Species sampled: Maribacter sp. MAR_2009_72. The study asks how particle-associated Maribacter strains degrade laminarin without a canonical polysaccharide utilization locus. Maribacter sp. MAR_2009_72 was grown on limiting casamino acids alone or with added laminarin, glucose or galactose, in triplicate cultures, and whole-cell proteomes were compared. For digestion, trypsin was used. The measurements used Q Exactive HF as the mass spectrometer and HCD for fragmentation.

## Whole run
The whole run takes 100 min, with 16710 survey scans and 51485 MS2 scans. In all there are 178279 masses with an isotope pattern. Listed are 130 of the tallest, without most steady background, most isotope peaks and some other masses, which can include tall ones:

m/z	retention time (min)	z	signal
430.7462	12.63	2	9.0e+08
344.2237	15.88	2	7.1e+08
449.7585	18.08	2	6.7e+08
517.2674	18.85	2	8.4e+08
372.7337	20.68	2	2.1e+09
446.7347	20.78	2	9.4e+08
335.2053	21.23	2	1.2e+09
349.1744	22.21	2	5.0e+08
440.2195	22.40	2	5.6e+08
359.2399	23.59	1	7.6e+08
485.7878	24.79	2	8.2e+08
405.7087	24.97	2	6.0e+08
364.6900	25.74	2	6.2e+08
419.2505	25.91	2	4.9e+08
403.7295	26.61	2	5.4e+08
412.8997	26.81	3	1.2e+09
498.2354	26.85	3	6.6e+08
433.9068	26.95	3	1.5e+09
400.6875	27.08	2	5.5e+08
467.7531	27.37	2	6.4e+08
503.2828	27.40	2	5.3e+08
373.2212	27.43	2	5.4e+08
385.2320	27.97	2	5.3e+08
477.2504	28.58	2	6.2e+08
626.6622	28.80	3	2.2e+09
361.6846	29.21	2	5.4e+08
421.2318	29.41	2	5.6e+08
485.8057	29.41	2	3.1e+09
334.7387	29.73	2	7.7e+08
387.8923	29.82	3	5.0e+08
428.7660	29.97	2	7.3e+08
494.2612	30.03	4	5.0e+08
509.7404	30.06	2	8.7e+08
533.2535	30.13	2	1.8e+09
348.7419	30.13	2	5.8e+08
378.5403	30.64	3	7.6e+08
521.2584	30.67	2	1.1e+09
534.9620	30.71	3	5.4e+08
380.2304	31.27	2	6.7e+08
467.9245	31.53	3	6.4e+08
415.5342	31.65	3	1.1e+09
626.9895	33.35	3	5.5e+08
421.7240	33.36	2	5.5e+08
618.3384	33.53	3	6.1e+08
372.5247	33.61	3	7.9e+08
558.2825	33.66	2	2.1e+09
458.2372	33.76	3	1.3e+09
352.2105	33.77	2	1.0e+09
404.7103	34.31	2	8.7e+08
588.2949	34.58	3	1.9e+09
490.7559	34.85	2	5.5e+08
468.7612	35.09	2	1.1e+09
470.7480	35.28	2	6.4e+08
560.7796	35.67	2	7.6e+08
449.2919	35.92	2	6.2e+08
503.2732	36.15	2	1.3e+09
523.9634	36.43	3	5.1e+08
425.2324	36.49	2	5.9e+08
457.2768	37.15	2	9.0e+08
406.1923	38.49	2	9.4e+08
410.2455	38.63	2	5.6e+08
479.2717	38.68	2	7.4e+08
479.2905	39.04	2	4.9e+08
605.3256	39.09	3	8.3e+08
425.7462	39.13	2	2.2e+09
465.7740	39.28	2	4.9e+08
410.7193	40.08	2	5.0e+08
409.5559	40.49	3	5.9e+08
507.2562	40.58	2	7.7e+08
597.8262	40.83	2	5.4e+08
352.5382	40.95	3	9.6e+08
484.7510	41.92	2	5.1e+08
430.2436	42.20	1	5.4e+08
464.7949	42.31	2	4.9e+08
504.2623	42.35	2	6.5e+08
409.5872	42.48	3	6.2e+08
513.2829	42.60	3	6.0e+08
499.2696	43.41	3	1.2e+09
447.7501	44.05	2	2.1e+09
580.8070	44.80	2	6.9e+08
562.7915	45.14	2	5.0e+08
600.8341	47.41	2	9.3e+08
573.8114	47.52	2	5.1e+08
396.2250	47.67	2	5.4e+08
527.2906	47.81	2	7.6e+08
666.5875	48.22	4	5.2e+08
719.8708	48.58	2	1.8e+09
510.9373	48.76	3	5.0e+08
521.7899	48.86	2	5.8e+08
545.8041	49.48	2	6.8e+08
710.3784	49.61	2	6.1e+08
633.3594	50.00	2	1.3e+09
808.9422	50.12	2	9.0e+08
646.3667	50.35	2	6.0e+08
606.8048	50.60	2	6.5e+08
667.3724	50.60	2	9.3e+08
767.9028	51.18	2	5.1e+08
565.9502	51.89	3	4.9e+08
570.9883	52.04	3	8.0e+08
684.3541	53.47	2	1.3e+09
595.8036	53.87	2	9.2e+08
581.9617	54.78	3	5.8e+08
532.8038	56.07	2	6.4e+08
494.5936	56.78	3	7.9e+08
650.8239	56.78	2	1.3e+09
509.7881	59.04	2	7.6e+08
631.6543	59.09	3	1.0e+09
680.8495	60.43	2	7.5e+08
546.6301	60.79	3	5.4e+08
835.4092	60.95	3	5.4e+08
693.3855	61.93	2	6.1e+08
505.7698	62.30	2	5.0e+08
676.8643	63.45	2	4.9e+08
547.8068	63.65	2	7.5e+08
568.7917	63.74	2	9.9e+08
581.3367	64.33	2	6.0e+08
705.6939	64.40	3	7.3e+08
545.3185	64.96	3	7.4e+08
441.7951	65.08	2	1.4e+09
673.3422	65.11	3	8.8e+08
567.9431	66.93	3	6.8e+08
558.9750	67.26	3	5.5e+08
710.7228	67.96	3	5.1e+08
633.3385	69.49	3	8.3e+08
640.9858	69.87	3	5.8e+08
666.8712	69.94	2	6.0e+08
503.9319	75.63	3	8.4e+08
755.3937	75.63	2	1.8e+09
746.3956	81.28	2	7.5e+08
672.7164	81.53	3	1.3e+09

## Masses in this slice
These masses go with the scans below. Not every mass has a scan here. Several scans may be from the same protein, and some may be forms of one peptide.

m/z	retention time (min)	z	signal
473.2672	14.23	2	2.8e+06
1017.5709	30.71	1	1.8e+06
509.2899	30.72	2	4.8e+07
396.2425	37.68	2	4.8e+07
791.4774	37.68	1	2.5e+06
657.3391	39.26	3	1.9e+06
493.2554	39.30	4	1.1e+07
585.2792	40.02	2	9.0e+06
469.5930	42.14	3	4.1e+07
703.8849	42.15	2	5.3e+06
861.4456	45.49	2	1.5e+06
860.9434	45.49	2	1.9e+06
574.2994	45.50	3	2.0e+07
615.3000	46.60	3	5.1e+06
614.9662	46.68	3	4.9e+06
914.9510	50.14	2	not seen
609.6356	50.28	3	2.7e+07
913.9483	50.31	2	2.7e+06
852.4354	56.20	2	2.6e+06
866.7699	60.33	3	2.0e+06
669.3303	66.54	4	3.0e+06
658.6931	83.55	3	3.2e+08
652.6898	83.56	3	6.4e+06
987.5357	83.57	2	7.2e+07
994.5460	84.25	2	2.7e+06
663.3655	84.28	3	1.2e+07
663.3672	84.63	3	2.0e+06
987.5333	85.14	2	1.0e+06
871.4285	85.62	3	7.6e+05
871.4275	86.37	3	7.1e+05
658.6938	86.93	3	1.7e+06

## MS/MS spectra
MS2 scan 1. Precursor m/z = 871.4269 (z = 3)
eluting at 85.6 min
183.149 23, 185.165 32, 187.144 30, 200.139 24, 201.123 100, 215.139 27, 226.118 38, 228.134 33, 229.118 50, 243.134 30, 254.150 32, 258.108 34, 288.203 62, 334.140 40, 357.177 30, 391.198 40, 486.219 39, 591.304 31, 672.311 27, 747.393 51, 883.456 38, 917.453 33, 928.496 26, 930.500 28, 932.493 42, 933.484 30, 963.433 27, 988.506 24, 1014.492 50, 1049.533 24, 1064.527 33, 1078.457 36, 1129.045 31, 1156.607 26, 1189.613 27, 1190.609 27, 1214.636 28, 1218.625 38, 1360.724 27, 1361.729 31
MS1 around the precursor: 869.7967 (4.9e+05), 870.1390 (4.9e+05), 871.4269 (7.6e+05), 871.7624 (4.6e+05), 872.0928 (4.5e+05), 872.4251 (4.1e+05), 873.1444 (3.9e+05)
Proposed sequence: DLQEVFDVYDAVTEKIEVENEK
Probability correct: 0.90
Close rivals: none found
Marked peaks:
183.149 23 n/a, 185.165 32 n/a, 187.144 30 n/a, 200.139 24 n/a, 201.123 100 a2, 215.139 27 n/a, 226.118 38 n/a, 228.134 33 n/a, 229.118 50 b2, 243.134 30 n/a, 254.150 32 n/a, 258.108 34 n/a, 288.203 62 n/a, 334.140 40 n/a, 357.177 30 b3, 391.198 40 n/a, 486.219 39 b4, 591.304 31 n/a, 672.311 27 n/a, 747.393 51 n/a, 883.456 38 n/a, 917.453 33 n/a, 928.496 26 n/a, 930.500 28 n/a, 932.493 42 n/a, 933.484 30 n/a, 963.433 27 n/a, 988.506 24 n/a, 1014.492 50 y17²⁺, 1049.533 24 n/a, 1064.527 33 n/a, 1078.457 36 n/a, 1129.045 31 n/a, 1156.607 26 n/a, 1189.613 27 n/a, 1190.609 27 n/a, 1214.636 28 n/a, 1218.625 38 y10, 1360.724 27 n/a, 1361.729 31 n/a

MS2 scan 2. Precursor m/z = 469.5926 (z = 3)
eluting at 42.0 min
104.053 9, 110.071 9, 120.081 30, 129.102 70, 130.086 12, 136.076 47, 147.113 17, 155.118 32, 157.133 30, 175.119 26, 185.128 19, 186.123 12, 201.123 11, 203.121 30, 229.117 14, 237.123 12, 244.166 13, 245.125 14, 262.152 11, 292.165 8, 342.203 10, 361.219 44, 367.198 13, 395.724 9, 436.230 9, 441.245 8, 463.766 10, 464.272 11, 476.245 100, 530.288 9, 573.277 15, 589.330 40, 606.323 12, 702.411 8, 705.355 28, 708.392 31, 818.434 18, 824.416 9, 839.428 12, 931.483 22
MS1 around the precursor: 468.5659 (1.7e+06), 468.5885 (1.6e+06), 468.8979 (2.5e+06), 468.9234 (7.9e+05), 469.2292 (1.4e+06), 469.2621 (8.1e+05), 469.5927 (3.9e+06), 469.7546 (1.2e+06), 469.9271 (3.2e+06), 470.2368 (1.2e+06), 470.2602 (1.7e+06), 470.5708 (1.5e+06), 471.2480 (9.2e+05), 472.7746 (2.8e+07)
Proposed sequence: LAYKNDLIDVSR
Probability correct: 0.99
Close rivals: none found
Marked peaks:
104.053 9 n/a, 110.071 9 n/a, 120.081 30 n/a, 129.102 70 n/a, 130.086 12 n/a, 136.076 47 imm Y, 147.113 17 n/a, 155.118 32 n/a, 157.133 30 a2, 175.119 26 y1, 185.128 19 b2, 186.123 12 n/a, 201.123 11 internal DL-CO, 203.121 30 n/a, 229.117 14 internal DL, 237.123 12 n/a, 244.166 13 n/a, 245.125 14 y2-NH3, 262.152 11 y2, 292.165 8 internal YK, 342.203 10 internal DLI, 361.219 44 y3, 367.198 13 n/a, 395.724 9 n/a, 436.230 9 n/a, 441.245 8 n/a, 463.766 10 n/a, 464.272 11 n/a, 476.245 100 y4, 530.288 9 y9²⁺, 573.277 15 n/a, 589.330 40 y5, 606.323 12 n/a, 702.411 8 y6, 705.355 28 b6, 708.392 31 n/a, 818.434 18 b7, 824.416 9 n/a, 839.428 12 n/a, 931.483 22 y8

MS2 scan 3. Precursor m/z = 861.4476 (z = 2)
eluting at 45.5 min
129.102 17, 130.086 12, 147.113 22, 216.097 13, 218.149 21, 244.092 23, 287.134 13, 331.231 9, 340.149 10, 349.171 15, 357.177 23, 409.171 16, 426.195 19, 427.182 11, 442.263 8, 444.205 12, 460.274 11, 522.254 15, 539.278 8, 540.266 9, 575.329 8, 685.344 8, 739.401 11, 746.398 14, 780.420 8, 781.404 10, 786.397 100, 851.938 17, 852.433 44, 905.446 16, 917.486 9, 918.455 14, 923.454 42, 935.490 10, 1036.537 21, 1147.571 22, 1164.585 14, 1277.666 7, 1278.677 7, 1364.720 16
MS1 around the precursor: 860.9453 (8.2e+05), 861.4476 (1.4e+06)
Proposed sequence: QDLSIQLHPNDELAK via the M+1 peak
Probability correct: 0.99
Close rivals: none found
Marked peaks:
129.102 17 y1-H2O, 130.086 12 y1-NH3, 147.113 22 y1, 216.097 13 a2, 218.149 21 y2, 244.092 23 b2, 287.134 13 n/a, 331.231 9 y3, 340.149 10 b3-NH3, 349.171 15 n/a, 357.177 23 b3, 409.171 16 n/a, 426.195 19 b4-H2O, 427.182 11 b4-NH3, 442.263 8 y4-H2O, 444.205 12 b4, 460.274 11 y4, 522.254 15 n/a, 539.278 8 b5-H2O, 540.266 9 b5-NH3, 575.329 8 n/a, 685.344 8 b6, 739.401 11 y13²⁺, 746.398 14 n/a, 780.420 8 b7-H2O, 781.404 10 b7-NH3, 786.397 100 y7, 851.938 17 parent-H2O²⁺, 852.433 44 parent-NH3²⁺, 905.446 16 y8-H2O, 917.486 9 b8-H2O, 918.455 14 b8-NH3, 923.454 42 y8, 935.490 10 b8, 1036.537 21 y9, 1147.571 22 y10-NH3, 1164.585 14 y10, 1277.666 7 y11, 1278.677 7 y11 iso1, 1364.720 16 y12

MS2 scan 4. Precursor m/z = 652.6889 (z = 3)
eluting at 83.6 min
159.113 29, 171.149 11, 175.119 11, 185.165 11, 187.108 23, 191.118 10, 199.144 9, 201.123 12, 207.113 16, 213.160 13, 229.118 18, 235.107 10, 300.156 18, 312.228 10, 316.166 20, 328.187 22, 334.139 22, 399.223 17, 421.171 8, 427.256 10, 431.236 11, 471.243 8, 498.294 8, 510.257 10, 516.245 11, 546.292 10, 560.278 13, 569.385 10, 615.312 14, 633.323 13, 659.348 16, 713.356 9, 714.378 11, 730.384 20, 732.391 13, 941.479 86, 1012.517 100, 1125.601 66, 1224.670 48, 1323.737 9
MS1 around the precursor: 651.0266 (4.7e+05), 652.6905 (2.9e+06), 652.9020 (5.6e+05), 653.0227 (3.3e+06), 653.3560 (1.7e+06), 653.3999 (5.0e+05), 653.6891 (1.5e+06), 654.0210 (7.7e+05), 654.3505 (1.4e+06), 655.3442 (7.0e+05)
Proposed sequence: VSFADLVVLAGT[-18.0106]AAVENAAR
Probability correct: 0.85
Close rivals: none found
Marked peaks:
159.113 29 a2, 171.149 11 internal VV-CO, 175.119 11 y1, 185.165 11 internal LV-CO, 187.108 23 b2, 191.118 10 n/a, 199.144 9 internal VV, 201.123 12 internal DL-CO, 207.113 16 internal SF-CO, 213.160 13 internal LV, 229.118 18 internal DL, 235.107 10 internal SF, 300.156 18 internal ADL, 312.228 10 internal LVV, 316.166 20 b3-H2O, 328.187 22 internal DLV, 334.139 22 internal FAD, 399.223 17 internal ADLV, 421.171 8 internal SFAD, 427.256 10 internal DLVV, 431.236 11 y4, 471.243 8 y10²⁺, 498.294 8 n/a, 510.257 10 n/a, 516.245 11 n/a, 546.292 10 n/a, 560.278 13 y5, 569.385 10 n/a, 615.312 14 b6-H2O, 633.323 13 b6, 659.348 16 y6, 713.356 9 y7-NH3, 714.378 11 b7-H2O, 730.384 20 y7, 732.391 13 b7, 941.479 86 y10, 1012.517 100 y11, 1125.601 66 y12, 1224.670 48 y13, 1323.737 9 y14

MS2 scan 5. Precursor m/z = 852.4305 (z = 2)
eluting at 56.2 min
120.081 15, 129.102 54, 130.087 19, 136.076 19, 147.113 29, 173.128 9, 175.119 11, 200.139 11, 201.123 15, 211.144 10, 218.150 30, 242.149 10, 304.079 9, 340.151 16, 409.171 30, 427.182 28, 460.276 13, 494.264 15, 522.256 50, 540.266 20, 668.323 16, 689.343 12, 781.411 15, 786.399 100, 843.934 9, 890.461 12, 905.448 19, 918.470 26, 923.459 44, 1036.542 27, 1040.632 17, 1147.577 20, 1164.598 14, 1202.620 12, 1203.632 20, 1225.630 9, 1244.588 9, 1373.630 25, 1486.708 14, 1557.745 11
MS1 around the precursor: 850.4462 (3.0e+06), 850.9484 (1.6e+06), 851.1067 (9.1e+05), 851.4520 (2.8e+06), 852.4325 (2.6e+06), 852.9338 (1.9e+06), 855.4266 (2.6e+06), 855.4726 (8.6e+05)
Proposed sequence: [-17.0265]-QDLSIQLHPNDELAK
Probability correct: 0.99
Close rivals: none found
Marked peaks:
120.081 15 n/a, 129.102 54 y1-H2O, 130.087 19 y1-NH3, 136.076 19 n/a, 147.113 29 y1, 173.128 9 n/a, 175.119 11 n/a, 200.139 11 y2-H2O, 201.123 15 y2-NH3, 211.144 10 n/a, 218.150 30 y2, 242.149 10 internal IQ, 304.079 9 n/a, 340.151 16 b3, 409.171 30 b4-H2O, 427.182 28 b4, 460.276 13 y4, 494.264 15 n/a, 522.256 50 b5-H2O, 540.266 20 b5, 668.323 16 b6, 689.343 12 y6, 781.411 15 b7, 786.399 100 y7, 843.934 9 n/a, 890.461 12 n/a, 905.448 19 y8-H2O, 918.470 26 b8, 923.459 44 y8, 1036.542 27 y9, 1040.632 17 n/a, 1147.577 20 y10-NH3, 1164.598 14 y10, 1202.620 12 n/a, 1203.632 20 n/a, 1225.630 9 n/a, 1244.588 9 b11, 1373.630 25 b12, 1486.708 14 b13, 1557.745 11 b14

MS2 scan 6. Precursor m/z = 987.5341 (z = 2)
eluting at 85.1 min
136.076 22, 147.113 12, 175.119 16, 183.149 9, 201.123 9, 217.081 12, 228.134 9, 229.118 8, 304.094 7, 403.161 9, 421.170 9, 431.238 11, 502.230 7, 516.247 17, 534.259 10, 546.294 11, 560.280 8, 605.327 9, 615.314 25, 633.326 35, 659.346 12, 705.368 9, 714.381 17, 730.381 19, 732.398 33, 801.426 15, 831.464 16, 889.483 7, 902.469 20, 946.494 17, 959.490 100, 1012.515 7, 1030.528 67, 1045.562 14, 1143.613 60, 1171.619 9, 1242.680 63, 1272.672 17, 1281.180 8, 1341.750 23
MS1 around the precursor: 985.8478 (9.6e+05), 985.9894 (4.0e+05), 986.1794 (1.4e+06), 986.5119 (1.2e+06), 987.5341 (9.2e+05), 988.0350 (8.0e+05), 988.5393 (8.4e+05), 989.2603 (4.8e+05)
Against scan 4, this peptide measures about 18.01 Da heavier. Recurring here: scan 4's b6, b7, y1, y4, y5, y6 and y7. Moved by the same mass: scan 4's y10 to 959.49, y11 to 1030.53, y12 to 1143.61, y13 to 1242.68, y14 to 1341.75.
Proposed sequence: VSFADLVVLAGTAAVENAAR
Probability correct: 0.99
Close rivals: none found
Marked peaks:
136.076 22 n/a, 147.113 12 n/a, 175.119 16 y1, 183.149 9 n/a, 201.123 9 internal DL-CO, 217.081 12 n/a, 228.134 9 n/a, 229.118 8 internal DL, 304.094 7 n/a, 403.161 9 n/a, 421.170 9 internal SFAD, 431.238 11 y4, 502.230 7 b5-H2O, 516.247 17 n/a, 534.259 10 n/a, 546.294 11 n/a, 560.280 8 y5, 605.327 9 a6, 615.314 25 b6-H2O, 633.326 35 b6, 659.346 12 y6, 705.368 9 n/a, 714.381 17 b7-H2O, 730.381 19 y7, 732.398 33 b7, 801.426 15 y8, 831.464 16 b8, 889.483 7 n/a, 902.469 20 y9, 946.494 17 n/a, 959.490 100 y10, 1012.515 7 y11-H2O, 1030.528 67 y11, 1045.562 14 n/a, 1143.613 60 y12, 1171.619 9 n/a, 1242.680 63 y13, 1272.672 17 n/a, 1281.180 8 n/a, 1341.750 23 y14

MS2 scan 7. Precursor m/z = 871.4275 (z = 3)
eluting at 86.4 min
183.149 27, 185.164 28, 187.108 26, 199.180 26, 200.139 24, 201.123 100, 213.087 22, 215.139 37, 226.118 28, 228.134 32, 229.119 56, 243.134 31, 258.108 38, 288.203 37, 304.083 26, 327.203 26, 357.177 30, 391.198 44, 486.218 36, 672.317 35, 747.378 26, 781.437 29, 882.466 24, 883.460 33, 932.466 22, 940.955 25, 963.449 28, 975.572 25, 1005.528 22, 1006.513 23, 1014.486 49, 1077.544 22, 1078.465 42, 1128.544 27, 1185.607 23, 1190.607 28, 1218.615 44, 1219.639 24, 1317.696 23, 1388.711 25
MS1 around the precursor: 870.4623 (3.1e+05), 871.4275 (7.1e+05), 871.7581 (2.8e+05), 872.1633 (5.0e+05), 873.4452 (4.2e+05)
The same precursor as scan 1. Shared peaks include scan 1's b2, b3, b4, y10 and y17²⁺.
Proposed sequence: DLQEVFDVYDAVTEKIEVENEK
Probability correct: 0.90
Close rivals: none found
Marked peaks:
183.149 27 n/a, 185.164 28 n/a, 187.108 26 n/a, 199.180 26 n/a, 200.139 24 n/a, 201.123 100 a2, 213.087 22 n/a, 215.139 37 n/a, 226.118 28 n/a, 228.134 32 n/a, 229.119 56 b2, 243.134 31 n/a, 258.108 38 n/a, 288.203 37 n/a, 304.083 26 n/a, 327.203 26 n/a, 357.177 30 b3, 391.198 44 n/a, 486.218 36 b4, 672.317 35 n/a, 747.378 26 n/a, 781.437 29 n/a, 882.466 24 n/a, 883.460 33 y15²⁺, 932.466 22 n/a, 940.955 25 y16²⁺, 963.449 28 n/a, 975.572 25 n/a, 1005.528 22 n/a, 1006.513 23 n/a, 1014.486 49 y17²⁺, 1077.544 22 n/a, 1078.465 42 n/a, 1128.544 27 y19²⁺, 1185.607 23 n/a, 1190.607 28 n/a, 1218.615 44 y10, 1219.639 24 n/a, 1317.696 23 y11, 1388.711 25 y12

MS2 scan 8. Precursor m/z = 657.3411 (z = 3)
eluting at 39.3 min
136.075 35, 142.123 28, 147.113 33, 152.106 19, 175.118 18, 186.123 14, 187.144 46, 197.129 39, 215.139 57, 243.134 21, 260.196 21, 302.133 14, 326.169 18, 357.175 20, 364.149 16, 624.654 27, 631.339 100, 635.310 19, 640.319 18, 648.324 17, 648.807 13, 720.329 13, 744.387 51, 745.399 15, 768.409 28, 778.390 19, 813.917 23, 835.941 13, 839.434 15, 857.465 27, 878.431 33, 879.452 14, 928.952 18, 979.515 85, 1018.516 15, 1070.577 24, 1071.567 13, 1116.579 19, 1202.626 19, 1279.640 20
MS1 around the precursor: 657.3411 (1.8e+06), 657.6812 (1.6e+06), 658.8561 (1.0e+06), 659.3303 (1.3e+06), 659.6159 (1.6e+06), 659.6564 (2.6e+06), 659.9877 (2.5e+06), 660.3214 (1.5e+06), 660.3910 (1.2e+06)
Proposed sequence: LTEAYIYHPNHEEILK
Probability correct: 0.99
Close rivals: none found
Marked peaks:
136.075 35 imm Y, 142.123 28 n/a, 147.113 33 y1, 152.106 19 n/a, 175.118 18 n/a, 186.123 14 n/a, 187.144 46 y3²⁺, 197.129 39 b2-H2O, 215.139 57 b2, 243.134 21 internal EI, 260.196 21 y2, 302.133 14 internal TEA, 326.169 18 b3-H2O, 357.175 20 n/a, 364.149 16 internal EAY, 624.654 27 n/a, 631.339 100 n/a, 635.310 19 n/a, 640.319 18 y10²⁺, 648.324 17 n/a, 648.807 13 n/a, 720.329 13 internal PNHEEI, 744.387 51 n/a, 745.399 15 n/a, 768.409 28 n/a, 778.390 19 y12²⁺, 813.917 23 y13²⁺, 835.941 13 n/a, 839.434 15 n/a, 857.465 27 n/a, 878.431 33 y14²⁺, 879.452 14 n/a, 928.952 18 y15²⁺, 979.515 85 y8, 1018.516 15 n/a, 1070.577 24 n/a, 1071.567 13 n/a, 1116.579 19 y9, 1202.626 19 n/a, 1279.640 20 y10

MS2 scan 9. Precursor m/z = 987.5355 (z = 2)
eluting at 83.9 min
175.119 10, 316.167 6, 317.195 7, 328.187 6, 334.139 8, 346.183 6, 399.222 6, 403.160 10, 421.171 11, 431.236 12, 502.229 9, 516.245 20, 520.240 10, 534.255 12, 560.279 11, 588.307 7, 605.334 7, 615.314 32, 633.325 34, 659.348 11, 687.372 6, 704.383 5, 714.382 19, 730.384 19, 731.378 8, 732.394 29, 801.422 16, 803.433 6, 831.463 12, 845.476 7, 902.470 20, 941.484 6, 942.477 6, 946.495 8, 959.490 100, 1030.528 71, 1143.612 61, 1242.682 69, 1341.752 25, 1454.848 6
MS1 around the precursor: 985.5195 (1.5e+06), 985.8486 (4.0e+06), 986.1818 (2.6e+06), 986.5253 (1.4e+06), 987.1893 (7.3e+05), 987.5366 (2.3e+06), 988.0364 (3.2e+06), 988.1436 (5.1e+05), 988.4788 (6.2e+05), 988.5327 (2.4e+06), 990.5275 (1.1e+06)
The same precursor as scan 6. Shared peaks include scan 6's y7, y8, y9, y10, y11, y12, y13 and y14.
Proposed sequence: VSFADLVVLAGTAAVENAAR
Probability correct: 0.99
Close rivals: none found
Marked peaks:
175.119 10 y1, 316.167 6 b3-H2O, 317.195 7 y3, 328.187 6 internal DLV, 334.139 8 internal FAD, 346.183 6 n/a, 399.222 6 internal ADLV, 403.160 10 n/a, 421.171 11 internal SFAD, 431.236 12 y4, 502.229 9 b5-H2O, 516.245 20 n/a, 520.240 10 b5, 534.255 12 n/a, 560.279 11 y5, 588.307 7 n/a, 605.334 7 a6, 615.314 32 b6-H2O, 633.325 34 b6, 659.348 11 y6, 687.372 6 n/a, 704.383 5 n/a, 714.382 19 b7-H2O, 730.384 19 y7, 731.378 8 n/a, 732.394 29 b7, 801.422 16 y8, 803.433 6 n/a, 831.463 12 b8, 845.476 7 n/a, 902.470 20 y9, 941.484 6 y10-H2O, 942.477 6 n/a, 946.495 8 n/a, 959.490 100 y10, 1030.528 71 y11, 1143.612 61 y12, 1242.682 69 y13, 1341.752 25 y14, 1454.848 6 n/a

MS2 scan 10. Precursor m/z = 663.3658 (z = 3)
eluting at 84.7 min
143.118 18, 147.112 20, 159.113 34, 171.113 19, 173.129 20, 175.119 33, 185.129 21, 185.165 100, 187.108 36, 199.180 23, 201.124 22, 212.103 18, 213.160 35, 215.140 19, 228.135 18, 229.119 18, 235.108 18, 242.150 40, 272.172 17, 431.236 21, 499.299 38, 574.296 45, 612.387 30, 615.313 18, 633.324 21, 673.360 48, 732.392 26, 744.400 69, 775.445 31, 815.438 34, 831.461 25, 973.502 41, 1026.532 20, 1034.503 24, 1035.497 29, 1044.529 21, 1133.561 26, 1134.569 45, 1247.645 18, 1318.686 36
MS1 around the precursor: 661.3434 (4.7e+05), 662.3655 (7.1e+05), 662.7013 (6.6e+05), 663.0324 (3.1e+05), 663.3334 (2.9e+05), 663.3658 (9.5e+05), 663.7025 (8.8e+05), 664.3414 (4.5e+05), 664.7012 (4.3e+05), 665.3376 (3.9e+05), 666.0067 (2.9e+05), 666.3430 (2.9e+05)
Against scan 9, this peptide measures about 14.02 Da heavier. Shared peaks include scan 9's b6, b7, b8, y1 and y4. Moved by the same mass: scan 9's y5 to 574.30, y6 to 673.36, y7 to 744.40, y8 to 815.44, y10 to 973.50.
Proposed sequence: VSFADLVVLAGTAAVE[+14.0157]NAAR
Probability correct: 0.90
Close rivals: none found
Marked peaks:
143.118 18 internal AV-CO, 147.112 20 n/a, 159.113 34 a2, 171.113 19 internal AV, 173.129 20 n/a, 175.119 33 y1, 185.129 21 internal LA, 185.165 100 internal LV-CO, 187.108 36 b2, 199.180 23 n/a, 201.124 22 internal DL-CO, 212.103 18 n/a, 213.160 35 internal LV, 215.140 19 n/a, 228.135 18 n/a, 229.119 18 internal DL, 235.108 18 internal SF, 242.150 40 internal LAG, 272.172 17 n/a, 431.236 21 y4, 499.299 38 n/a, 574.296 45 y5, 612.387 30 n/a, 615.313 18 b6-H2O, 633.324 21 b6, 673.360 48 y6, 732.392 26 b7, 744.400 69 y7, 775.445 31 n/a, 815.438 34 y8, 831.461 25 b8, 973.502 41 y10, 1026.532 20 y11-H2O, 1034.503 24 n/a, 1035.497 29 n/a, 1044.529 21 n/a, 1133.561 26 n/a, 1134.569 45 n/a, 1247.645 18 n/a, 1318.686 36 n/a

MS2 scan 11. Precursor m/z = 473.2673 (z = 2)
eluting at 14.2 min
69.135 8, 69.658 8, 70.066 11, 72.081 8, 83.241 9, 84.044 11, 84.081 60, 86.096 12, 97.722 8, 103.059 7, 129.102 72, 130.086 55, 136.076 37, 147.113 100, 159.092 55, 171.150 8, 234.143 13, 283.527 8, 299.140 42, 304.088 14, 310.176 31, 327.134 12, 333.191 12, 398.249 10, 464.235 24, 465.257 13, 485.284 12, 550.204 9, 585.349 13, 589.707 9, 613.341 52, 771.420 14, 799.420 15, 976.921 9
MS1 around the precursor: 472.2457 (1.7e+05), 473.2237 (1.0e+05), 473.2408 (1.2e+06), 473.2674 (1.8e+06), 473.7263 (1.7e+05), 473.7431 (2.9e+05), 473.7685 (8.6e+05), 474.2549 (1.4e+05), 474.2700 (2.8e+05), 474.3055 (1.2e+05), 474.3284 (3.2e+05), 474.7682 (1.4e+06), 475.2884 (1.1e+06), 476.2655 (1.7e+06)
Proposed sequence: RIQSQWK
Probability correct: 0.65
Close rivals: none found
Marked peaks:
69.135 8 n/a, 69.658 8 n/a, 70.066 11 n/a, 72.081 8 n/a, 83.241 9 n/a, 84.044 11 imm Q-NH3, 84.081 60 imm K-NH3, 86.096 12 imm L/I, 97.722 8 n/a, 103.059 7 n/a, 129.102 72 y1-H2O, 130.086 55 y1-NH3, 136.076 37 n/a, 147.113 100 y1, 159.092 55 imm W, 171.150 8 n/a, 234.143 13 b4-H2O²⁺, 283.527 8 n/a, 299.140 42 n/a, 304.088 14 n/a, 310.176 31 n/a, 327.134 12 n/a, 333.191 12 y2, 398.249 10 b3, 464.235 24 n/a, 465.257 13 n/a, 485.284 12 b4, 550.204 9 n/a, 585.349 13 a5, 589.707 9 n/a, 613.341 52 b5, 771.420 14 y6-H2O, 799.420 15 b6, 976.921 9 n/a

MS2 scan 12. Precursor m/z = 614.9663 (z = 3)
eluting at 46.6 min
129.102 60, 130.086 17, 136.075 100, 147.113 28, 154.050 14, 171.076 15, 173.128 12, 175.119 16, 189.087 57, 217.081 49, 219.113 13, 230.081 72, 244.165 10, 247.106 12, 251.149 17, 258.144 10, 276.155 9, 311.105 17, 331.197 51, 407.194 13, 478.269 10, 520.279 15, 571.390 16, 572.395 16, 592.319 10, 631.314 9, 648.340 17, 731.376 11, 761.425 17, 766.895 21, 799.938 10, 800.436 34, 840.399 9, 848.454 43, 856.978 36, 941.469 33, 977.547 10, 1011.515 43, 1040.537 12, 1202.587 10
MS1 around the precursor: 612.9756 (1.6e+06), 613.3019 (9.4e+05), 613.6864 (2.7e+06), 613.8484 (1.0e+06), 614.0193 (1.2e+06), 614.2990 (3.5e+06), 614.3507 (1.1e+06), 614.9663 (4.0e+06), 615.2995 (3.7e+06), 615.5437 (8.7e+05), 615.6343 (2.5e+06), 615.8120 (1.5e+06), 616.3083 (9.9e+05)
Proposed sequence: YM[+15.9949]AGGIGHVGATSFFPSK
Probability correct: 0.90
Close rivals: none found
Marked peaks:
129.102 60 y1-H2O, 130.086 17 y1-NH3, 136.075 100 imm Y, 147.113 28 y1, 154.050 14 n/a, 171.076 15 n/a, 173.128 12 n/a, 175.119 16 n/a, 189.087 57 n/a, 217.081 49 n/a, 219.113 13 n/a, 230.081 72 n/a, 244.165 10 n/a, 247.106 12 b2-CH4SO, 251.149 17 n/a, 258.144 10 n/a, 276.155 9 n/a, 311.105 17 b2, 331.197 51 y3, 407.194 13 internal ATSF, 478.269 10 y4, 520.279 15 n/a, 571.390 16 n/a, 572.395 16 n/a, 592.319 10 n/a, 631.314 9 n/a, 648.340 17 n/a, 731.376 11 y15²⁺, 761.425 17 n/a, 766.895 21 y16²⁺, 799.938 10 n/a, 800.436 34 n/a, 840.399 9 n/a, 848.454 43 n/a, 856.978 36 n/a, 941.469 33 y9, 977.547 10 n/a, 1011.515 43 n/a, 1040.537 12 y10, 1202.587 10 n/a

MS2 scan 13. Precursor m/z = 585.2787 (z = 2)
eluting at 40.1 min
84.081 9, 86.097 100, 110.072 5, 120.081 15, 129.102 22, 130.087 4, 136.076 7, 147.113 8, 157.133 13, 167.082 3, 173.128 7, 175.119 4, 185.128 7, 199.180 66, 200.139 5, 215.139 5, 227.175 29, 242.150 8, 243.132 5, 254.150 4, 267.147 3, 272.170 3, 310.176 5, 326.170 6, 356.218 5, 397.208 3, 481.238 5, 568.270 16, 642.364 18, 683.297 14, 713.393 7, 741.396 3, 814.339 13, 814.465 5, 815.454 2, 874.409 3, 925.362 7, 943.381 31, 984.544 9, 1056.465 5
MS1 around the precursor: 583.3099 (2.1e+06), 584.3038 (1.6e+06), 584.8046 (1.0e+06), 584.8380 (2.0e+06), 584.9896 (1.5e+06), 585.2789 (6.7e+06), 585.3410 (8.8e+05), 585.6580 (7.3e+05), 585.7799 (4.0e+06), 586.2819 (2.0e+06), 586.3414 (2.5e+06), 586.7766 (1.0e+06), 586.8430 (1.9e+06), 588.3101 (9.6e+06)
Proposed sequence: LLEMDSGNYK
Probability correct: 0.99
Close rivals: none found
Marked peaks:
84.081 9 imm K-NH3, 86.097 100 imm L/I, 110.072 5 n/a, 120.081 15 n/a, 129.102 22 y1-H2O, 130.087 4 y1-NH3, 136.076 7 imm Y, 147.113 8 y1, 157.133 13 n/a, 167.082 3 n/a, 173.128 7 n/a, 175.119 4 n/a, 185.128 7 n/a, 199.180 66 a2, 200.139 5 n/a, 215.139 5 internal LE-CO, 227.175 29 b2, 242.150 8 n/a, 243.132 5 internal LE, 254.150 4 n/a, 267.147 3 n/a, 272.170 3 n/a, 310.176 5 y2, 326.170 6 n/a, 356.218 5 b3, 397.208 3 n/a, 481.238 5 y4, 568.270 16 y5, 642.364 18 n/a, 683.297 14 y6, 713.393 7 n/a, 741.396 3 n/a, 814.339 13 y7, 814.465 5 n/a, 815.454 2 n/a, 874.409 3 n/a, 925.362 7 y8-H2O, 943.381 31 y8, 984.544 9 n/a, 1056.465 5 y9

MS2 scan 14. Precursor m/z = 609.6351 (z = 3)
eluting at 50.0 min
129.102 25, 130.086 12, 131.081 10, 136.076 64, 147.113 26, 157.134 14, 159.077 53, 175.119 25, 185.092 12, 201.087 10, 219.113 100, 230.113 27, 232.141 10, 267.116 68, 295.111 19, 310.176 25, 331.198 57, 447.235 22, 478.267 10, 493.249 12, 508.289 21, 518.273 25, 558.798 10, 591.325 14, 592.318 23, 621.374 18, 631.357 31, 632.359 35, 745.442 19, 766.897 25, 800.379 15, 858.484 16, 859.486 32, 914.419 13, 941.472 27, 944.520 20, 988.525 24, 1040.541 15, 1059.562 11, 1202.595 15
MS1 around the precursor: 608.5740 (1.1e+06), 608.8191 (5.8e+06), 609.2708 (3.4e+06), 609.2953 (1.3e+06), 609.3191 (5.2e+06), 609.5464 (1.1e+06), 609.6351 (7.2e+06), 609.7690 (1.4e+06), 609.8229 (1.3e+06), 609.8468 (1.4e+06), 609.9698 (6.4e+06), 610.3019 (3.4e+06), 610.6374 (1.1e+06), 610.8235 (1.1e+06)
Compared with scan 12, the neutral mass is about 15.99 Da lighter. Recurring here: scan 12's y1, y3, y4, y9, y10 and y16²⁺. Moved by the same mass: scan 12's b2 to 295.11.
Proposed sequence: YMAGGIGHVGATSFFPSK
Probability correct: 0.90
Close rivals: none found
Marked peaks:
129.102 25 y1-H2O, 130.086 12 y1-NH3, 131.081 10 n/a, 136.076 64 imm Y, 147.113 26 y1, 157.134 14 n/a, 159.077 53 n/a, 175.119 25 n/a, 185.092 12 n/a, 201.087 10 n/a, 219.113 100 n/a, 230.113 27 internal GAT, 232.141 10 n/a, 267.116 68 a2, 295.111 19 b2, 310.176 25 n/a, 331.198 57 y3, 447.235 22 n/a, 478.267 10 y4, 493.249 12 n/a, 508.289 21 n/a, 518.273 25 n/a, 558.798 10 n/a, 591.325 14 n/a, 592.318 23 n/a, 621.374 18 n/a, 631.357 31 n/a, 632.359 35 n/a, 745.442 19 n/a, 766.897 25 y16²⁺, 800.379 15 n/a, 858.484 16 n/a, 859.486 32 n/a, 914.419 13 n/a, 941.472 27 y9, 944.520 20 n/a, 988.525 24 n/a, 1040.541 15 y10, 1059.562 11 n/a, 1202.595 15 n/a

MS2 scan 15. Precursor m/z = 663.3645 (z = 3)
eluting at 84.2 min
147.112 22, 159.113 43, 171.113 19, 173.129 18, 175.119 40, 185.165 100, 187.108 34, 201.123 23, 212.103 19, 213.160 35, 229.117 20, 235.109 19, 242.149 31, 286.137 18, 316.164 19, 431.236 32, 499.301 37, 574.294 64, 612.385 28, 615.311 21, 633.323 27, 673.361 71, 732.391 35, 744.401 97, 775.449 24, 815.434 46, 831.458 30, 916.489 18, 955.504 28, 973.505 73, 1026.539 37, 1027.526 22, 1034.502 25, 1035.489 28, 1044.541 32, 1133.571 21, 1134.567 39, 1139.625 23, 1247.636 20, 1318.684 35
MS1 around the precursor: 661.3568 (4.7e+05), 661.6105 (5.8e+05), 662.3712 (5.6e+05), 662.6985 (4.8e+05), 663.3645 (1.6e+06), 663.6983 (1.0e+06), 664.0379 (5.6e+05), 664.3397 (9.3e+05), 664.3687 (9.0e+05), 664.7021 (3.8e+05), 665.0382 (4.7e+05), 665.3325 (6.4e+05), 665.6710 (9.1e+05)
Same precursor as scan 10. Recurring here: scan 10's b8, y1, y4, y5, y6, y7, y8 and y10.
Proposed sequence: VSFADLVVLAGTAAVE[+14.0157]NAAR
Probability correct: 0.90
Close rivals: none found
Marked peaks:
147.112 22 n/a, 159.113 43 a2, 171.113 19 internal AV, 173.129 18 n/a, 175.119 40 y1, 185.165 100 internal LV-CO, 187.108 34 b2, 201.123 23 internal DL-CO, 212.103 19 n/a, 213.160 35 internal LV, 229.117 20 internal DL, 235.109 19 internal SF, 242.149 31 internal LAG, 286.137 18 n/a, 316.164 19 b3-H2O, 431.236 32 y4, 499.301 37 n/a, 574.294 64 y5, 612.385 28 n/a, 615.311 21 b6-H2O, 633.323 27 b6, 673.361 71 y6, 732.391 35 b7, 744.401 97 y7, 775.449 24 n/a, 815.434 46 y8, 831.458 30 b8, 916.489 18 y9, 955.504 28 n/a, 973.505 73 y10, 1026.539 37 y11-H2O, 1027.526 22 n/a, 1034.502 25 n/a, 1035.489 28 n/a, 1044.541 32 y11, 1133.571 21 n/a, 1134.567 39 n/a, 1139.625 23 y12-H2O, 1247.636 20 n/a, 1318.684 35 n/a

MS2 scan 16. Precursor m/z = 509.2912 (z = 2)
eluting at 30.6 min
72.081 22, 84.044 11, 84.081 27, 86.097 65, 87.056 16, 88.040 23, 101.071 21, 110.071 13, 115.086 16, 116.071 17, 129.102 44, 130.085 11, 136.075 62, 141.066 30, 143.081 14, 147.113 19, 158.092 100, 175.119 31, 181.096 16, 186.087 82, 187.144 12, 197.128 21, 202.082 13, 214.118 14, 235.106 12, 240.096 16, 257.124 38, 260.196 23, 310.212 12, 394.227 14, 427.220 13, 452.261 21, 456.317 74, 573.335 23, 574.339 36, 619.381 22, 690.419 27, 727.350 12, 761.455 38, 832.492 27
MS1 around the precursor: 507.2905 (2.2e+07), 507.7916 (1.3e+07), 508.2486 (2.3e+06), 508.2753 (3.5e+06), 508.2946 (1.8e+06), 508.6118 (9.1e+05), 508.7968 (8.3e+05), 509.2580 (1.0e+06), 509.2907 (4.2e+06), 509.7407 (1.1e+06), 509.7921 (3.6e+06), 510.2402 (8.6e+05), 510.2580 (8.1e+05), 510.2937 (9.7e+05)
Proposed sequence: NAAAAYPVIK
Probability correct: 0.99
Close rivals: none found
Marked peaks:
72.081 22 imm V, 84.044 11 n/a, 84.081 27 imm K-NH3, 86.097 65 imm L/I, 87.056 16 a1, 88.040 23 n/a, 101.071 21 n/a, 110.071 13 n/a, 115.086 16 internal AA-CO, 116.071 17 n/a, 129.102 44 y1-H2O, 130.085 11 y1-NH3, 136.075 62 imm Y, 141.066 30 n/a, 143.081 14 internal AA, 147.113 19 y1, 158.092 100 a2, 175.119 31 n/a, 181.096 16 n/a, 186.087 82 b2, 187.144 12 n/a, 197.128 21 internal PV, 202.082 13 n/a, 214.118 14 internal AAA, 235.106 12 internal AY, 240.096 16 b3-NH3, 257.124 38 b3, 260.196 23 y2, 310.212 12 internal PVI, 394.227 14 n/a, 427.220 13 n/a, 452.261 21 n/a, 456.317 74 y4, 573.335 23 n/a, 574.339 36 n/a, 619.381 22 y5, 690.419 27 y6, 727.350 12 n/a, 761.455 38 y7, 832.492 27 y8

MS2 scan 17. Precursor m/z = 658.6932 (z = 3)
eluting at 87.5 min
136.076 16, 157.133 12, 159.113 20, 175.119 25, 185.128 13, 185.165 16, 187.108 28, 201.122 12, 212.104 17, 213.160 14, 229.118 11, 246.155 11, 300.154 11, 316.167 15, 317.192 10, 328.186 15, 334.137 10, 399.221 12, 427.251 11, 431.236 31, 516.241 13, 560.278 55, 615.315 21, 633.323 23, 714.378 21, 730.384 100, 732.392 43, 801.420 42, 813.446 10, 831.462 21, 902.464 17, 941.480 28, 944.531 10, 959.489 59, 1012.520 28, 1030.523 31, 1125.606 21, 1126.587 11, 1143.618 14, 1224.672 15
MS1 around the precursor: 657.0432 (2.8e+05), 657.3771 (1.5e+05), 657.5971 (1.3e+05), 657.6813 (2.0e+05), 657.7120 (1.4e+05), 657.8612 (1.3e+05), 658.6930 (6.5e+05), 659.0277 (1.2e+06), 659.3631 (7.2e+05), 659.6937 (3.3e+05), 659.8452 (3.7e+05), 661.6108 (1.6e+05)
Same neutral mass as scan 9, in a different charge state, but 4 min later. Recurring here: scan 9's y4, y5, y7, y8, y9, y10, y11 and y12.
Proposed sequence: VSFADLVVLAGTAAVENAAR
Probability correct: 0.99
Close rivals: none found
Marked peaks:
136.076 16 n/a, 157.133 12 internal LA-CO, 159.113 20 a2, 175.119 25 y1, 185.128 13 internal LA, 185.165 16 internal LV-CO, 187.108 28 b2, 201.122 12 internal DL-CO, 212.104 17 n/a, 213.160 14 internal LV, 229.118 11 internal DL, 246.155 11 y2, 300.154 11 internal ADL, 316.167 15 b3-H2O, 317.192 10 y3, 328.186 15 internal DLV, 334.137 10 internal FAD, 399.221 12 internal ADLV, 427.251 11 internal DLVV, 431.236 31 y4, 516.241 13 n/a, 560.278 55 y5, 615.315 21 b6-H2O, 633.323 23 b6, 714.378 21 b7-H2O, 730.384 100 y7, 732.392 43 b7, 801.420 42 y8, 813.446 10 b8-H2O, 831.462 21 b8, 902.464 17 y9, 941.480 28 y10-H2O, 944.531 10 n/a, 959.489 59 y10, 1012.520 28 y11-H2O, 1030.523 31 y11, 1125.606 21 y12-H2O, 1126.587 11 y12-NH3, 1143.618 14 y12, 1224.672 15 y13-H2O

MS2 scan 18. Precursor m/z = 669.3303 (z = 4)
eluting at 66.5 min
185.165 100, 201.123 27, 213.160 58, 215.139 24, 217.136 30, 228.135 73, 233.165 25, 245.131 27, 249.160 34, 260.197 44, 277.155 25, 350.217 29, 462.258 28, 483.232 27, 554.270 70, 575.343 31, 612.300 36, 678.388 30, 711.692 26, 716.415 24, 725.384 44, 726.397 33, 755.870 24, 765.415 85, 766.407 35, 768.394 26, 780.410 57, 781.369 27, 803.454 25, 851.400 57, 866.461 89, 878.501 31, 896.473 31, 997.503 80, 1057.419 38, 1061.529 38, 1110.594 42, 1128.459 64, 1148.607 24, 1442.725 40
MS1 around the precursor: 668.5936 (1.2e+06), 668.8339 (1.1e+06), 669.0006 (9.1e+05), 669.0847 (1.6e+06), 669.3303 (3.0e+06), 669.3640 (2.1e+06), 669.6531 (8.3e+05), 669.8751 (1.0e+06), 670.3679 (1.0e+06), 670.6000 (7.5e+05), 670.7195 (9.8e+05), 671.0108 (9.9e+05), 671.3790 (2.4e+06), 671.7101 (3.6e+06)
Proposed sequence: NRPDAPEAVN[+0.9840]VKDFVDHIDYMVK via the M+1 peak
Probability correct: 0.50
Close rivals: NRPDAPEAVNVKDFVDHIDYMVK via the M+2 peak - 0.05
Marked peaks (first sequence):
185.165 100 n/a, 201.123 27 n/a, 213.160 58 n/a, 215.139 24 n/a, 217.136 30 n/a, 228.135 73 n/a, 233.165 25 n/a, 245.131 27 n/a, 249.160 34 n/a, 260.197 44 n/a, 277.155 25 n/a, 350.217 29 n/a, 462.258 28 n/a, 483.232 27 b4, 554.270 70 b5, 575.343 31 n/a, 612.300 36 n/a, 678.388 30 n/a, 711.692 26 n/a, 716.415 24 n/a, 725.384 44 n/a, 726.397 33 n/a, 755.870 24 n/a, 765.415 85 n/a, 766.407 35 n/a, 768.394 26 y6, 780.410 57 n/a, 781.369 27 n/a, 803.454 25 n/a, 851.400 57 b8, 866.461 89 n/a, 878.501 31 n/a, 896.473 31 n/a, 997.503 80 n/a, 1057.419 38 n/a, 1061.529 38 n/a, 1110.594 42 n/a, 1128.459 64 n/a, 1148.607 24 n/a, 1442.725 40 n/a

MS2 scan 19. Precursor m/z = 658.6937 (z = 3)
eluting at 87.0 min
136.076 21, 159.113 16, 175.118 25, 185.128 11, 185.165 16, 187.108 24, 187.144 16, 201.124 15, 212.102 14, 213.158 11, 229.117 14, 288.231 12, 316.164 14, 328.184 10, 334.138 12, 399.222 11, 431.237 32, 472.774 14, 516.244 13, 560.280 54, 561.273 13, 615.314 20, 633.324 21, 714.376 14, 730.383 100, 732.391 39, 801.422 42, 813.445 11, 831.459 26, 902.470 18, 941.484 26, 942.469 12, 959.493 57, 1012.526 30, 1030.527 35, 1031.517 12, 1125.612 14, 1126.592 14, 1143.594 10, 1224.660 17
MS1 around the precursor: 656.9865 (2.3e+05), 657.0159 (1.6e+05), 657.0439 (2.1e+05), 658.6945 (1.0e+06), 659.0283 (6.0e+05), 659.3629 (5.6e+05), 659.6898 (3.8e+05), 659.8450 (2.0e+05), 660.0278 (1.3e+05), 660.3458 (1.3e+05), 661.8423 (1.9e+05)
Same precursor as scan 17. Recurring here: that scan's y1, y4, y5, y7, y8, y9, y10 and y11.
Proposed sequence: VSFADLVVLAGTAAVENAAR
Probability correct: 0.99
Close rivals: none found
Marked peaks:
136.076 21 n/a, 159.113 16 a2, 175.118 25 y1, 185.128 11 internal LA, 185.165 16 internal LV-CO, 187.108 24 b2, 187.144 16 n/a, 201.124 15 internal DL-CO, 212.102 14 n/a, 213.158 11 internal LV, 229.117 14 internal DL, 288.231 12 n/a, 316.164 14 b3-H2O, 328.184 10 internal DLV, 334.138 12 internal FAD, 399.222 11 internal ADLV, 431.237 32 y4, 472.774 14 n/a, 516.244 13 n/a, 560.280 54 y5, 561.273 13 n/a, 615.314 20 b6-H2O, 633.324 21 b6, 714.376 14 b7-H2O, 730.383 100 y7, 732.391 39 b7, 801.422 42 y8, 813.445 11 b8-H2O, 831.459 26 b8, 902.470 18 y9, 941.484 26 y10-H2O, 942.469 12 y10-NH3, 959.493 57 y10, 1012.526 30 y11-H2O, 1030.527 35 y11, 1031.517 12 n/a, 1125.612 14 y12-H2O, 1126.592 14 y12-NH3, 1143.594 10 n/a, 1224.660 17 y13-H2O

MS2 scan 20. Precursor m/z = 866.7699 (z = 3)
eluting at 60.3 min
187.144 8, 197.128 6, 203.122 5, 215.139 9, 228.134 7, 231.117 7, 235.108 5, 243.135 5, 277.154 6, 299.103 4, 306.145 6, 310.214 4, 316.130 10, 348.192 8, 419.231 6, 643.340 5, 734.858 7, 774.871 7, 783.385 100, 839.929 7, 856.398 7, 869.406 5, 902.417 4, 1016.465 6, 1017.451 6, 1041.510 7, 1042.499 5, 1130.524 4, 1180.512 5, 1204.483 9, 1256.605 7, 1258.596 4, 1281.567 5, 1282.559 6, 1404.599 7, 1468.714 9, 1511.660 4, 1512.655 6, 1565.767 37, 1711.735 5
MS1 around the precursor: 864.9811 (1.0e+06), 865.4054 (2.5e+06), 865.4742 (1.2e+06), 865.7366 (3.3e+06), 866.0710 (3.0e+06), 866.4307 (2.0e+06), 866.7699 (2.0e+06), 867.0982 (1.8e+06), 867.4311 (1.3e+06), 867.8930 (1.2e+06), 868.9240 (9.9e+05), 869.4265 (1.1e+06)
Proposed sequence: unknown

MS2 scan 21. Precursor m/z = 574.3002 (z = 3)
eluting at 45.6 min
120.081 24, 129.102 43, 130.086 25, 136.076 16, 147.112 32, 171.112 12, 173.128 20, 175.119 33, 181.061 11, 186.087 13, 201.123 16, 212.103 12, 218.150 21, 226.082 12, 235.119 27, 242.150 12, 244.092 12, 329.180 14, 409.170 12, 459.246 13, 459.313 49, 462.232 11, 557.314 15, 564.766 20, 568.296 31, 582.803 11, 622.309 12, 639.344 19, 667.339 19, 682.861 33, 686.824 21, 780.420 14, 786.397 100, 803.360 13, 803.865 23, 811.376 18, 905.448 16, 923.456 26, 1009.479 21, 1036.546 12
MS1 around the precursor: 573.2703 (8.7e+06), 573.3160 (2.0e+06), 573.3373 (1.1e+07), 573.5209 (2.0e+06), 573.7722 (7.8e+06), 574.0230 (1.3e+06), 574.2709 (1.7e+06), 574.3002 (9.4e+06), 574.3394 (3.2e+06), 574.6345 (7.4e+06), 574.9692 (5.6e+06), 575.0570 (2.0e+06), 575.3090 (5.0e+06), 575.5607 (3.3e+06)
Against scan 5, the neutral mass is about 17.03 Da heavier. Recurring here: scan 5's y1, y2, y7, y8 and y9.
Proposed sequence: QDLSIQLHPNDELAK
Probability correct: 0.99
Close rivals: none found
Marked peaks:
120.081 24 n/a, 129.102 43 y1-H2O, 130.086 25 y1-NH3, 136.076 16 n/a, 147.112 32 y1, 171.112 12 n/a, 173.128 20 n/a, 175.119 33 n/a, 181.061 11 n/a, 186.087 13 n/a, 201.123 16 y2-NH3, 212.103 12 internal PN, 218.150 21 y2, 226.082 12 b2-H2O, 235.119 27 internal HP, 242.150 12 internal IQ, 244.092 12 b2, 329.180 14 a3, 409.170 12 n/a, 459.246 13 b8-H2O²⁺, 459.313 49 n/a, 462.232 11 y8²⁺, 557.314 15 n/a, 564.766 20 n/a, 568.296 31 parent-H2O³⁺, 582.803 11 y10²⁺, 622.309 12 b11-H2O²⁺, 639.344 19 y11²⁺, 667.339 19 b6-H2O, 682.861 33 y12²⁺, 686.824 21 b12-H2O²⁺, 780.420 14 b7-H2O, 786.397 100 y7, 803.360 13 n/a, 803.865 23 n/a, 811.376 18 n/a, 905.448 16 y8-H2O, 923.456 26 y8, 1009.479 21 n/a, 1036.546 12 y9

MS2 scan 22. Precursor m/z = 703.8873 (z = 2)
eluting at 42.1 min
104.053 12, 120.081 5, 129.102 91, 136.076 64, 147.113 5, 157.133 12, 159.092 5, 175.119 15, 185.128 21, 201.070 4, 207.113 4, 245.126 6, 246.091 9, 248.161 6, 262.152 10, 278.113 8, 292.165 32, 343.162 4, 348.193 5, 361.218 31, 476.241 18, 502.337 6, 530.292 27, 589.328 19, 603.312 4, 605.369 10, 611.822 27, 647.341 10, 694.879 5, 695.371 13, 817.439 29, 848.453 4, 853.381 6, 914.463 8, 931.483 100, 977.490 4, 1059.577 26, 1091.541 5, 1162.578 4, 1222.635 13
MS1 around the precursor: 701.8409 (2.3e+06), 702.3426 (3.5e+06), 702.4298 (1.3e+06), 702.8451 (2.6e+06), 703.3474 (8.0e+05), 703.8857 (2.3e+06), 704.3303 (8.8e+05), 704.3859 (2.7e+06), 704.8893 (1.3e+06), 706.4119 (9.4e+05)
The same neutral mass as scan 2, in a different charge state and at about the same time. Recurring here: scan 2's b2, y1, y2, y3, y4, y5, y8 and y9²⁺.
Proposed sequence: LAYKNDLIDVSR
Probability correct: 0.99
Close rivals: none found
Marked peaks:
104.053 12 n/a, 120.081 5 n/a, 129.102 91 n/a, 136.076 64 imm Y, 147.113 5 n/a, 157.133 12 a2, 159.092 5 n/a, 175.119 15 y1, 185.128 21 b2, 201.070 4 n/a, 207.113 4 n/a, 245.126 6 y2-NH3, 246.091 9 n/a, 248.161 6 n/a, 262.152 10 y2, 278.113 8 n/a, 292.165 32 internal YK, 343.162 4 internal NDL, 348.193 5 b3, 361.218 31 y3, 476.241 18 y4, 502.337 6 n/a, 530.292 27 y9²⁺, 589.328 19 y5, 603.312 4 y10-NH3²⁺, 605.369 10 n/a, 611.822 27 y10²⁺, 647.341 10 y11²⁺, 694.879 5 parent-H2O²⁺, 695.371 13 parent-NH3²⁺, 817.439 29 y7, 848.453 4 n/a, 853.381 6 n/a, 914.463 8 y8-NH3, 931.483 100 y8, 977.490 4 n/a, 1059.577 26 y9, 1091.541 5 n/a, 1162.578 4 n/a, 1222.635 13 y10

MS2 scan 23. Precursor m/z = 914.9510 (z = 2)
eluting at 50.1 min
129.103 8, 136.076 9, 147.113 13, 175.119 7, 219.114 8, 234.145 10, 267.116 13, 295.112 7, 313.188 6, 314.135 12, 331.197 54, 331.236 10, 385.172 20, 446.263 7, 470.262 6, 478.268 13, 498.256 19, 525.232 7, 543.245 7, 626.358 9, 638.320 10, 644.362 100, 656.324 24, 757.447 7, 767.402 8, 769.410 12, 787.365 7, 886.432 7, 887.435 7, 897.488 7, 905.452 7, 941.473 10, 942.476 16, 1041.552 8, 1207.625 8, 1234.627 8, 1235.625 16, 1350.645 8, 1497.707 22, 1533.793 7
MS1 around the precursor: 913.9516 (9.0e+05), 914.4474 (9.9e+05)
Proposed sequence: YMAGGIGHVGATSFFPSK via the M+2 peak
Probability correct: 0.90
Close rivals: none found
Marked peaks:
129.103 8 y1-H2O, 136.076 9 imm Y, 147.113 13 y1, 175.119 7 n/a, 219.114 8 n/a, 234.145 10 y2, 267.116 13 a2, 295.112 7 b2, 313.188 6 y3-H2O, 314.135 12 n/a, 331.197 54 y3, 331.236 10 n/a, 385.172 20 n/a, 446.263 7 n/a, 470.262 6 n/a, 478.268 13 y4, 498.256 19 n/a, 525.232 7 n/a, 543.245 7 n/a, 626.358 9 n/a, 638.320 10 n/a, 644.362 100 n/a, 656.324 24 n/a, 757.447 7 n/a, 767.402 8 n/a, 769.410 12 n/a, 787.365 7 b8, 886.432 7 b9, 887.435 7 b9 iso1, 897.488 7 n/a, 905.452 7 parent-NH3²⁺, 941.473 10 y9, 942.476 16 y9 iso1, 1041.552 8 n/a, 1207.625 8 n/a, 1234.627 8 y12, 1235.625 16 y12 iso1, 1350.645 8 n/a, 1497.707 22 n/a, 1533.793 7 n/a

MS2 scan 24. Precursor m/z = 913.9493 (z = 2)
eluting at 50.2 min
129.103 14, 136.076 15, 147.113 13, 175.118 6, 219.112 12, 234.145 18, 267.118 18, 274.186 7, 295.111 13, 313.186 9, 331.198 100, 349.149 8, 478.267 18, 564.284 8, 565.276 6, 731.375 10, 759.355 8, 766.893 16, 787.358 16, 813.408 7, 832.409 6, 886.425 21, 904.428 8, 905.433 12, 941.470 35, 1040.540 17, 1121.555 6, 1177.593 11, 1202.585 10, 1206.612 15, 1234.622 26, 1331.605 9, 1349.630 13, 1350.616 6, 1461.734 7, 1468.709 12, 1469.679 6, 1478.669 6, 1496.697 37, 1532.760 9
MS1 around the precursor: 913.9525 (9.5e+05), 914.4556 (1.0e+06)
The same neutral mass as scan 14, at another charge and at about the same time. Shared peaks include that scan's b2, y1, y3, y4, y9, y10 and y16²⁺.
Proposed sequence: YMAGGIGHVGATSFFPSK
Probability correct: 0.99
Close rivals: none found
Marked peaks:
129.103 14 y1-H2O, 136.076 15 imm Y, 147.113 13 y1, 175.118 6 n/a, 219.112 12 n/a, 234.145 18 y2, 267.118 18 a2, 274.186 7 n/a, 295.111 13 b2, 313.186 9 y3-H2O, 331.198 100 y3, 349.149 8 n/a, 478.267 18 y4, 564.284 8 n/a, 565.276 6 n/a, 731.375 10 y15²⁺, 759.355 8 a8, 766.893 16 y16²⁺, 787.358 16 b8, 813.408 7 y7, 832.409 6 y17²⁺, 886.425 21 b9, 904.428 8 n/a, 905.433 12 parent-NH3²⁺, 941.470 35 y9, 1040.540 17 y10, 1121.555 6 n/a, 1177.593 11 y11, 1202.585 10 n/a, 1206.612 15 n/a, 1234.622 26 y12, 1331.605 9 b14-H2O, 1349.630 13 b14, 1350.616 6 n/a, 1461.734 7 y15, 1468.709 12 a15, 1469.679 6 n/a, 1478.669 6 b15-H2O, 1496.697 37 b15, 1532.760 9 n/a

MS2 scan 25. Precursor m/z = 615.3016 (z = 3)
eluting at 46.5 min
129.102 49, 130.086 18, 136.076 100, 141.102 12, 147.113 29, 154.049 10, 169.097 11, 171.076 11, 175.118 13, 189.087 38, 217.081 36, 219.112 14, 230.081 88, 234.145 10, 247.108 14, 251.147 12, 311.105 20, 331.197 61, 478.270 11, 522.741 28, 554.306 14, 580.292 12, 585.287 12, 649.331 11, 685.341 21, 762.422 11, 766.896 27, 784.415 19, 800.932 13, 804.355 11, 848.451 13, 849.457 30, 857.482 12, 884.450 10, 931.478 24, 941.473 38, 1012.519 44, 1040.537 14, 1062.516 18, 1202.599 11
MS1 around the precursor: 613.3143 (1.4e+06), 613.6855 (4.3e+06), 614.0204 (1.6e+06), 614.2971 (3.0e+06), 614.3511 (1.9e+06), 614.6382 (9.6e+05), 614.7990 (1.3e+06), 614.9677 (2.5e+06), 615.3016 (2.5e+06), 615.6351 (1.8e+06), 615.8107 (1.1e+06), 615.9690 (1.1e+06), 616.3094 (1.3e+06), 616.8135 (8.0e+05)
Proposed sequence: YM[+15.9949]AGGIGHVGATSFFPSK via the M+1 peak
Probability correct: 0.90
Close rivals: none found
Marked peaks:
129.102 49 y1-H2O, 130.086 18 y1-NH3, 136.076 100 imm Y, 141.102 12 n/a, 147.113 29 y1, 154.049 10 n/a, 169.097 11 n/a, 171.076 11 n/a, 175.118 13 n/a, 189.087 38 n/a, 217.081 36 n/a, 219.112 14 n/a, 230.081 88 n/a, 234.145 10 y2, 247.108 14 b2-CH4SO, 251.147 12 n/a, 311.105 20 b2, 331.197 61 y3, 478.270 11 y4, 522.741 28 n/a, 554.306 14 n/a, 580.292 12 y11-H2O²⁺, 585.287 12 n/a, 649.331 11 n/a, 685.341 21 n/a, 762.422 11 n/a, 766.896 27 y16²⁺, 784.415 19 n/a, 800.932 13 n/a, 804.355 11 n/a, 848.451 13 n/a, 849.457 30 n/a, 857.482 12 n/a, 884.450 10 y8, 931.478 24 n/a, 941.473 38 y9, 1012.519 44 n/a, 1040.537 14 y10, 1062.516 18 n/a, 1202.599 11 n/a

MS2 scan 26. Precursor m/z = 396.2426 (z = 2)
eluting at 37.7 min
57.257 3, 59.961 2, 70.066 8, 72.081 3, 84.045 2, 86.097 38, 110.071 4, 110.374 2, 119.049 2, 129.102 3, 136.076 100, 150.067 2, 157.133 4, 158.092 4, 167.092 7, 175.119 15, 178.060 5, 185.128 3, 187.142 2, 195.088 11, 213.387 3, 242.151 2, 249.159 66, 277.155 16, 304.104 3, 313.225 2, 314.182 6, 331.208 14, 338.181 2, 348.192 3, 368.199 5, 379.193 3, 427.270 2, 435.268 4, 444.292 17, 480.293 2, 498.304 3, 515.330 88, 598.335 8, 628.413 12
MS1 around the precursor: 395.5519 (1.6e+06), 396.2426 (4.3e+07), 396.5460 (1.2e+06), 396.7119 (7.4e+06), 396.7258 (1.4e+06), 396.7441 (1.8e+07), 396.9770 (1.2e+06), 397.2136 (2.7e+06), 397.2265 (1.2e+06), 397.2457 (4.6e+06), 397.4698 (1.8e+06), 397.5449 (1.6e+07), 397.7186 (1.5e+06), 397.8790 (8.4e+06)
Proposed sequence: YLALGVR
Probability correct: 0.99
Close rivals: none found
Marked peaks:
57.257 3 n/a, 59.961 2 n/a, 70.066 8 n/a, 72.081 3 imm V, 84.045 2 n/a, 86.097 38 imm L/I, 110.071 4 n/a, 110.374 2 n/a, 119.049 2 n/a, 129.102 3 n/a, 136.076 100 imm Y, 150.067 2 n/a, 157.133 4 internal LA-CO, 158.092 4 y1-NH3, 167.092 7 n/a, 175.119 15 y1, 178.060 5 n/a, 185.128 3 internal LA, 187.142 2 n/a, 195.088 11 n/a, 213.387 3 n/a, 242.151 2 internal ALG, 249.159 66 a2, 277.155 16 b2, 304.104 3 n/a, 313.225 2 n/a, 314.182 6 y3-NH3, 331.208 14 y3, 338.181 2 n/a, 348.192 3 b3, 368.199 5 n/a, 379.193 3 n/a, 427.270 2 y4-NH3, 435.268 4 n/a, 444.292 17 y4, 480.293 2 n/a, 498.304 3 y5-NH3, 515.330 88 y5, 598.335 8 n/a, 628.413 12 y6

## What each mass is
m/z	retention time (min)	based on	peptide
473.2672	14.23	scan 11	RIQSQWK (uncertain)
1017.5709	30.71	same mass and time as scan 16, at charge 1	NAAAAYPVIK
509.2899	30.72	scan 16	NAAAAYPVIK
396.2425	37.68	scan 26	YLALGVR
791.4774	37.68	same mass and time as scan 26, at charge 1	YLALGVR
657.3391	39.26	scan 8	LTEAYIYHPNHEEILK
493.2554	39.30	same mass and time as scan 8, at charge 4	LTEAYIYHPNHEEILK
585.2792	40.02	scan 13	LLEMDSGNYK
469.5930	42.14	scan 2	LAYKNDLIDVSR
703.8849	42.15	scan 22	LAYKNDLIDVSR
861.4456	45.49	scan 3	QDLSIQLHPNDELAK via the M+1 peak
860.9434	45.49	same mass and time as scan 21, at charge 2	QDLSIQLHPNDELAK
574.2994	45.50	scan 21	QDLSIQLHPNDELAK
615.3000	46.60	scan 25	YM[+15.9949]AGGIGHVGATSFFPSK via the M+1 peak
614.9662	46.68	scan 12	YM[+15.9949]AGGIGHVGATSFFPSK
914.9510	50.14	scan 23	YMAGGIGHVGATSFFPSK via the M+2 peak
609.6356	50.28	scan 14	YMAGGIGHVGATSFFPSK
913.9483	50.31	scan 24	YMAGGIGHVGATSFFPSK
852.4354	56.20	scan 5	[-17.0265]-QDLSIQLHPNDELAK
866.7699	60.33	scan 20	unknown
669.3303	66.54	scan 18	NRPDAPEAVN[+0.9840]VKDFVDHIDYMVK via the M+1 peak (uncertain)
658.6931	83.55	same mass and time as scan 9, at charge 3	VSFADLVVLAGTAAVENAAR
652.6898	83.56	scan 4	VSFADLVVLAGT[-18.0106]AAVENAAR
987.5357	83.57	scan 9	VSFADLVVLAGTAAVENAAR
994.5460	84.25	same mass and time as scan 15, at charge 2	VSFADLVVLAGTAAVE[+14.0157]NAAR
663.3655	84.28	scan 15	VSFADLVVLAGTAAVE[+14.0157]NAAR
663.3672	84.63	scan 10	VSFADLVVLAGTAAVE[+14.0157]NAAR
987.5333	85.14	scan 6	VSFADLVVLAGTAAVENAAR
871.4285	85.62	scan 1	DLQEVFDVYDAVTEKIEVENEK
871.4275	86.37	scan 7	DLQEVFDVYDAVTEKIEVENEK
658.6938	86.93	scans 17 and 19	VSFADLVVLAGTAAVENAAR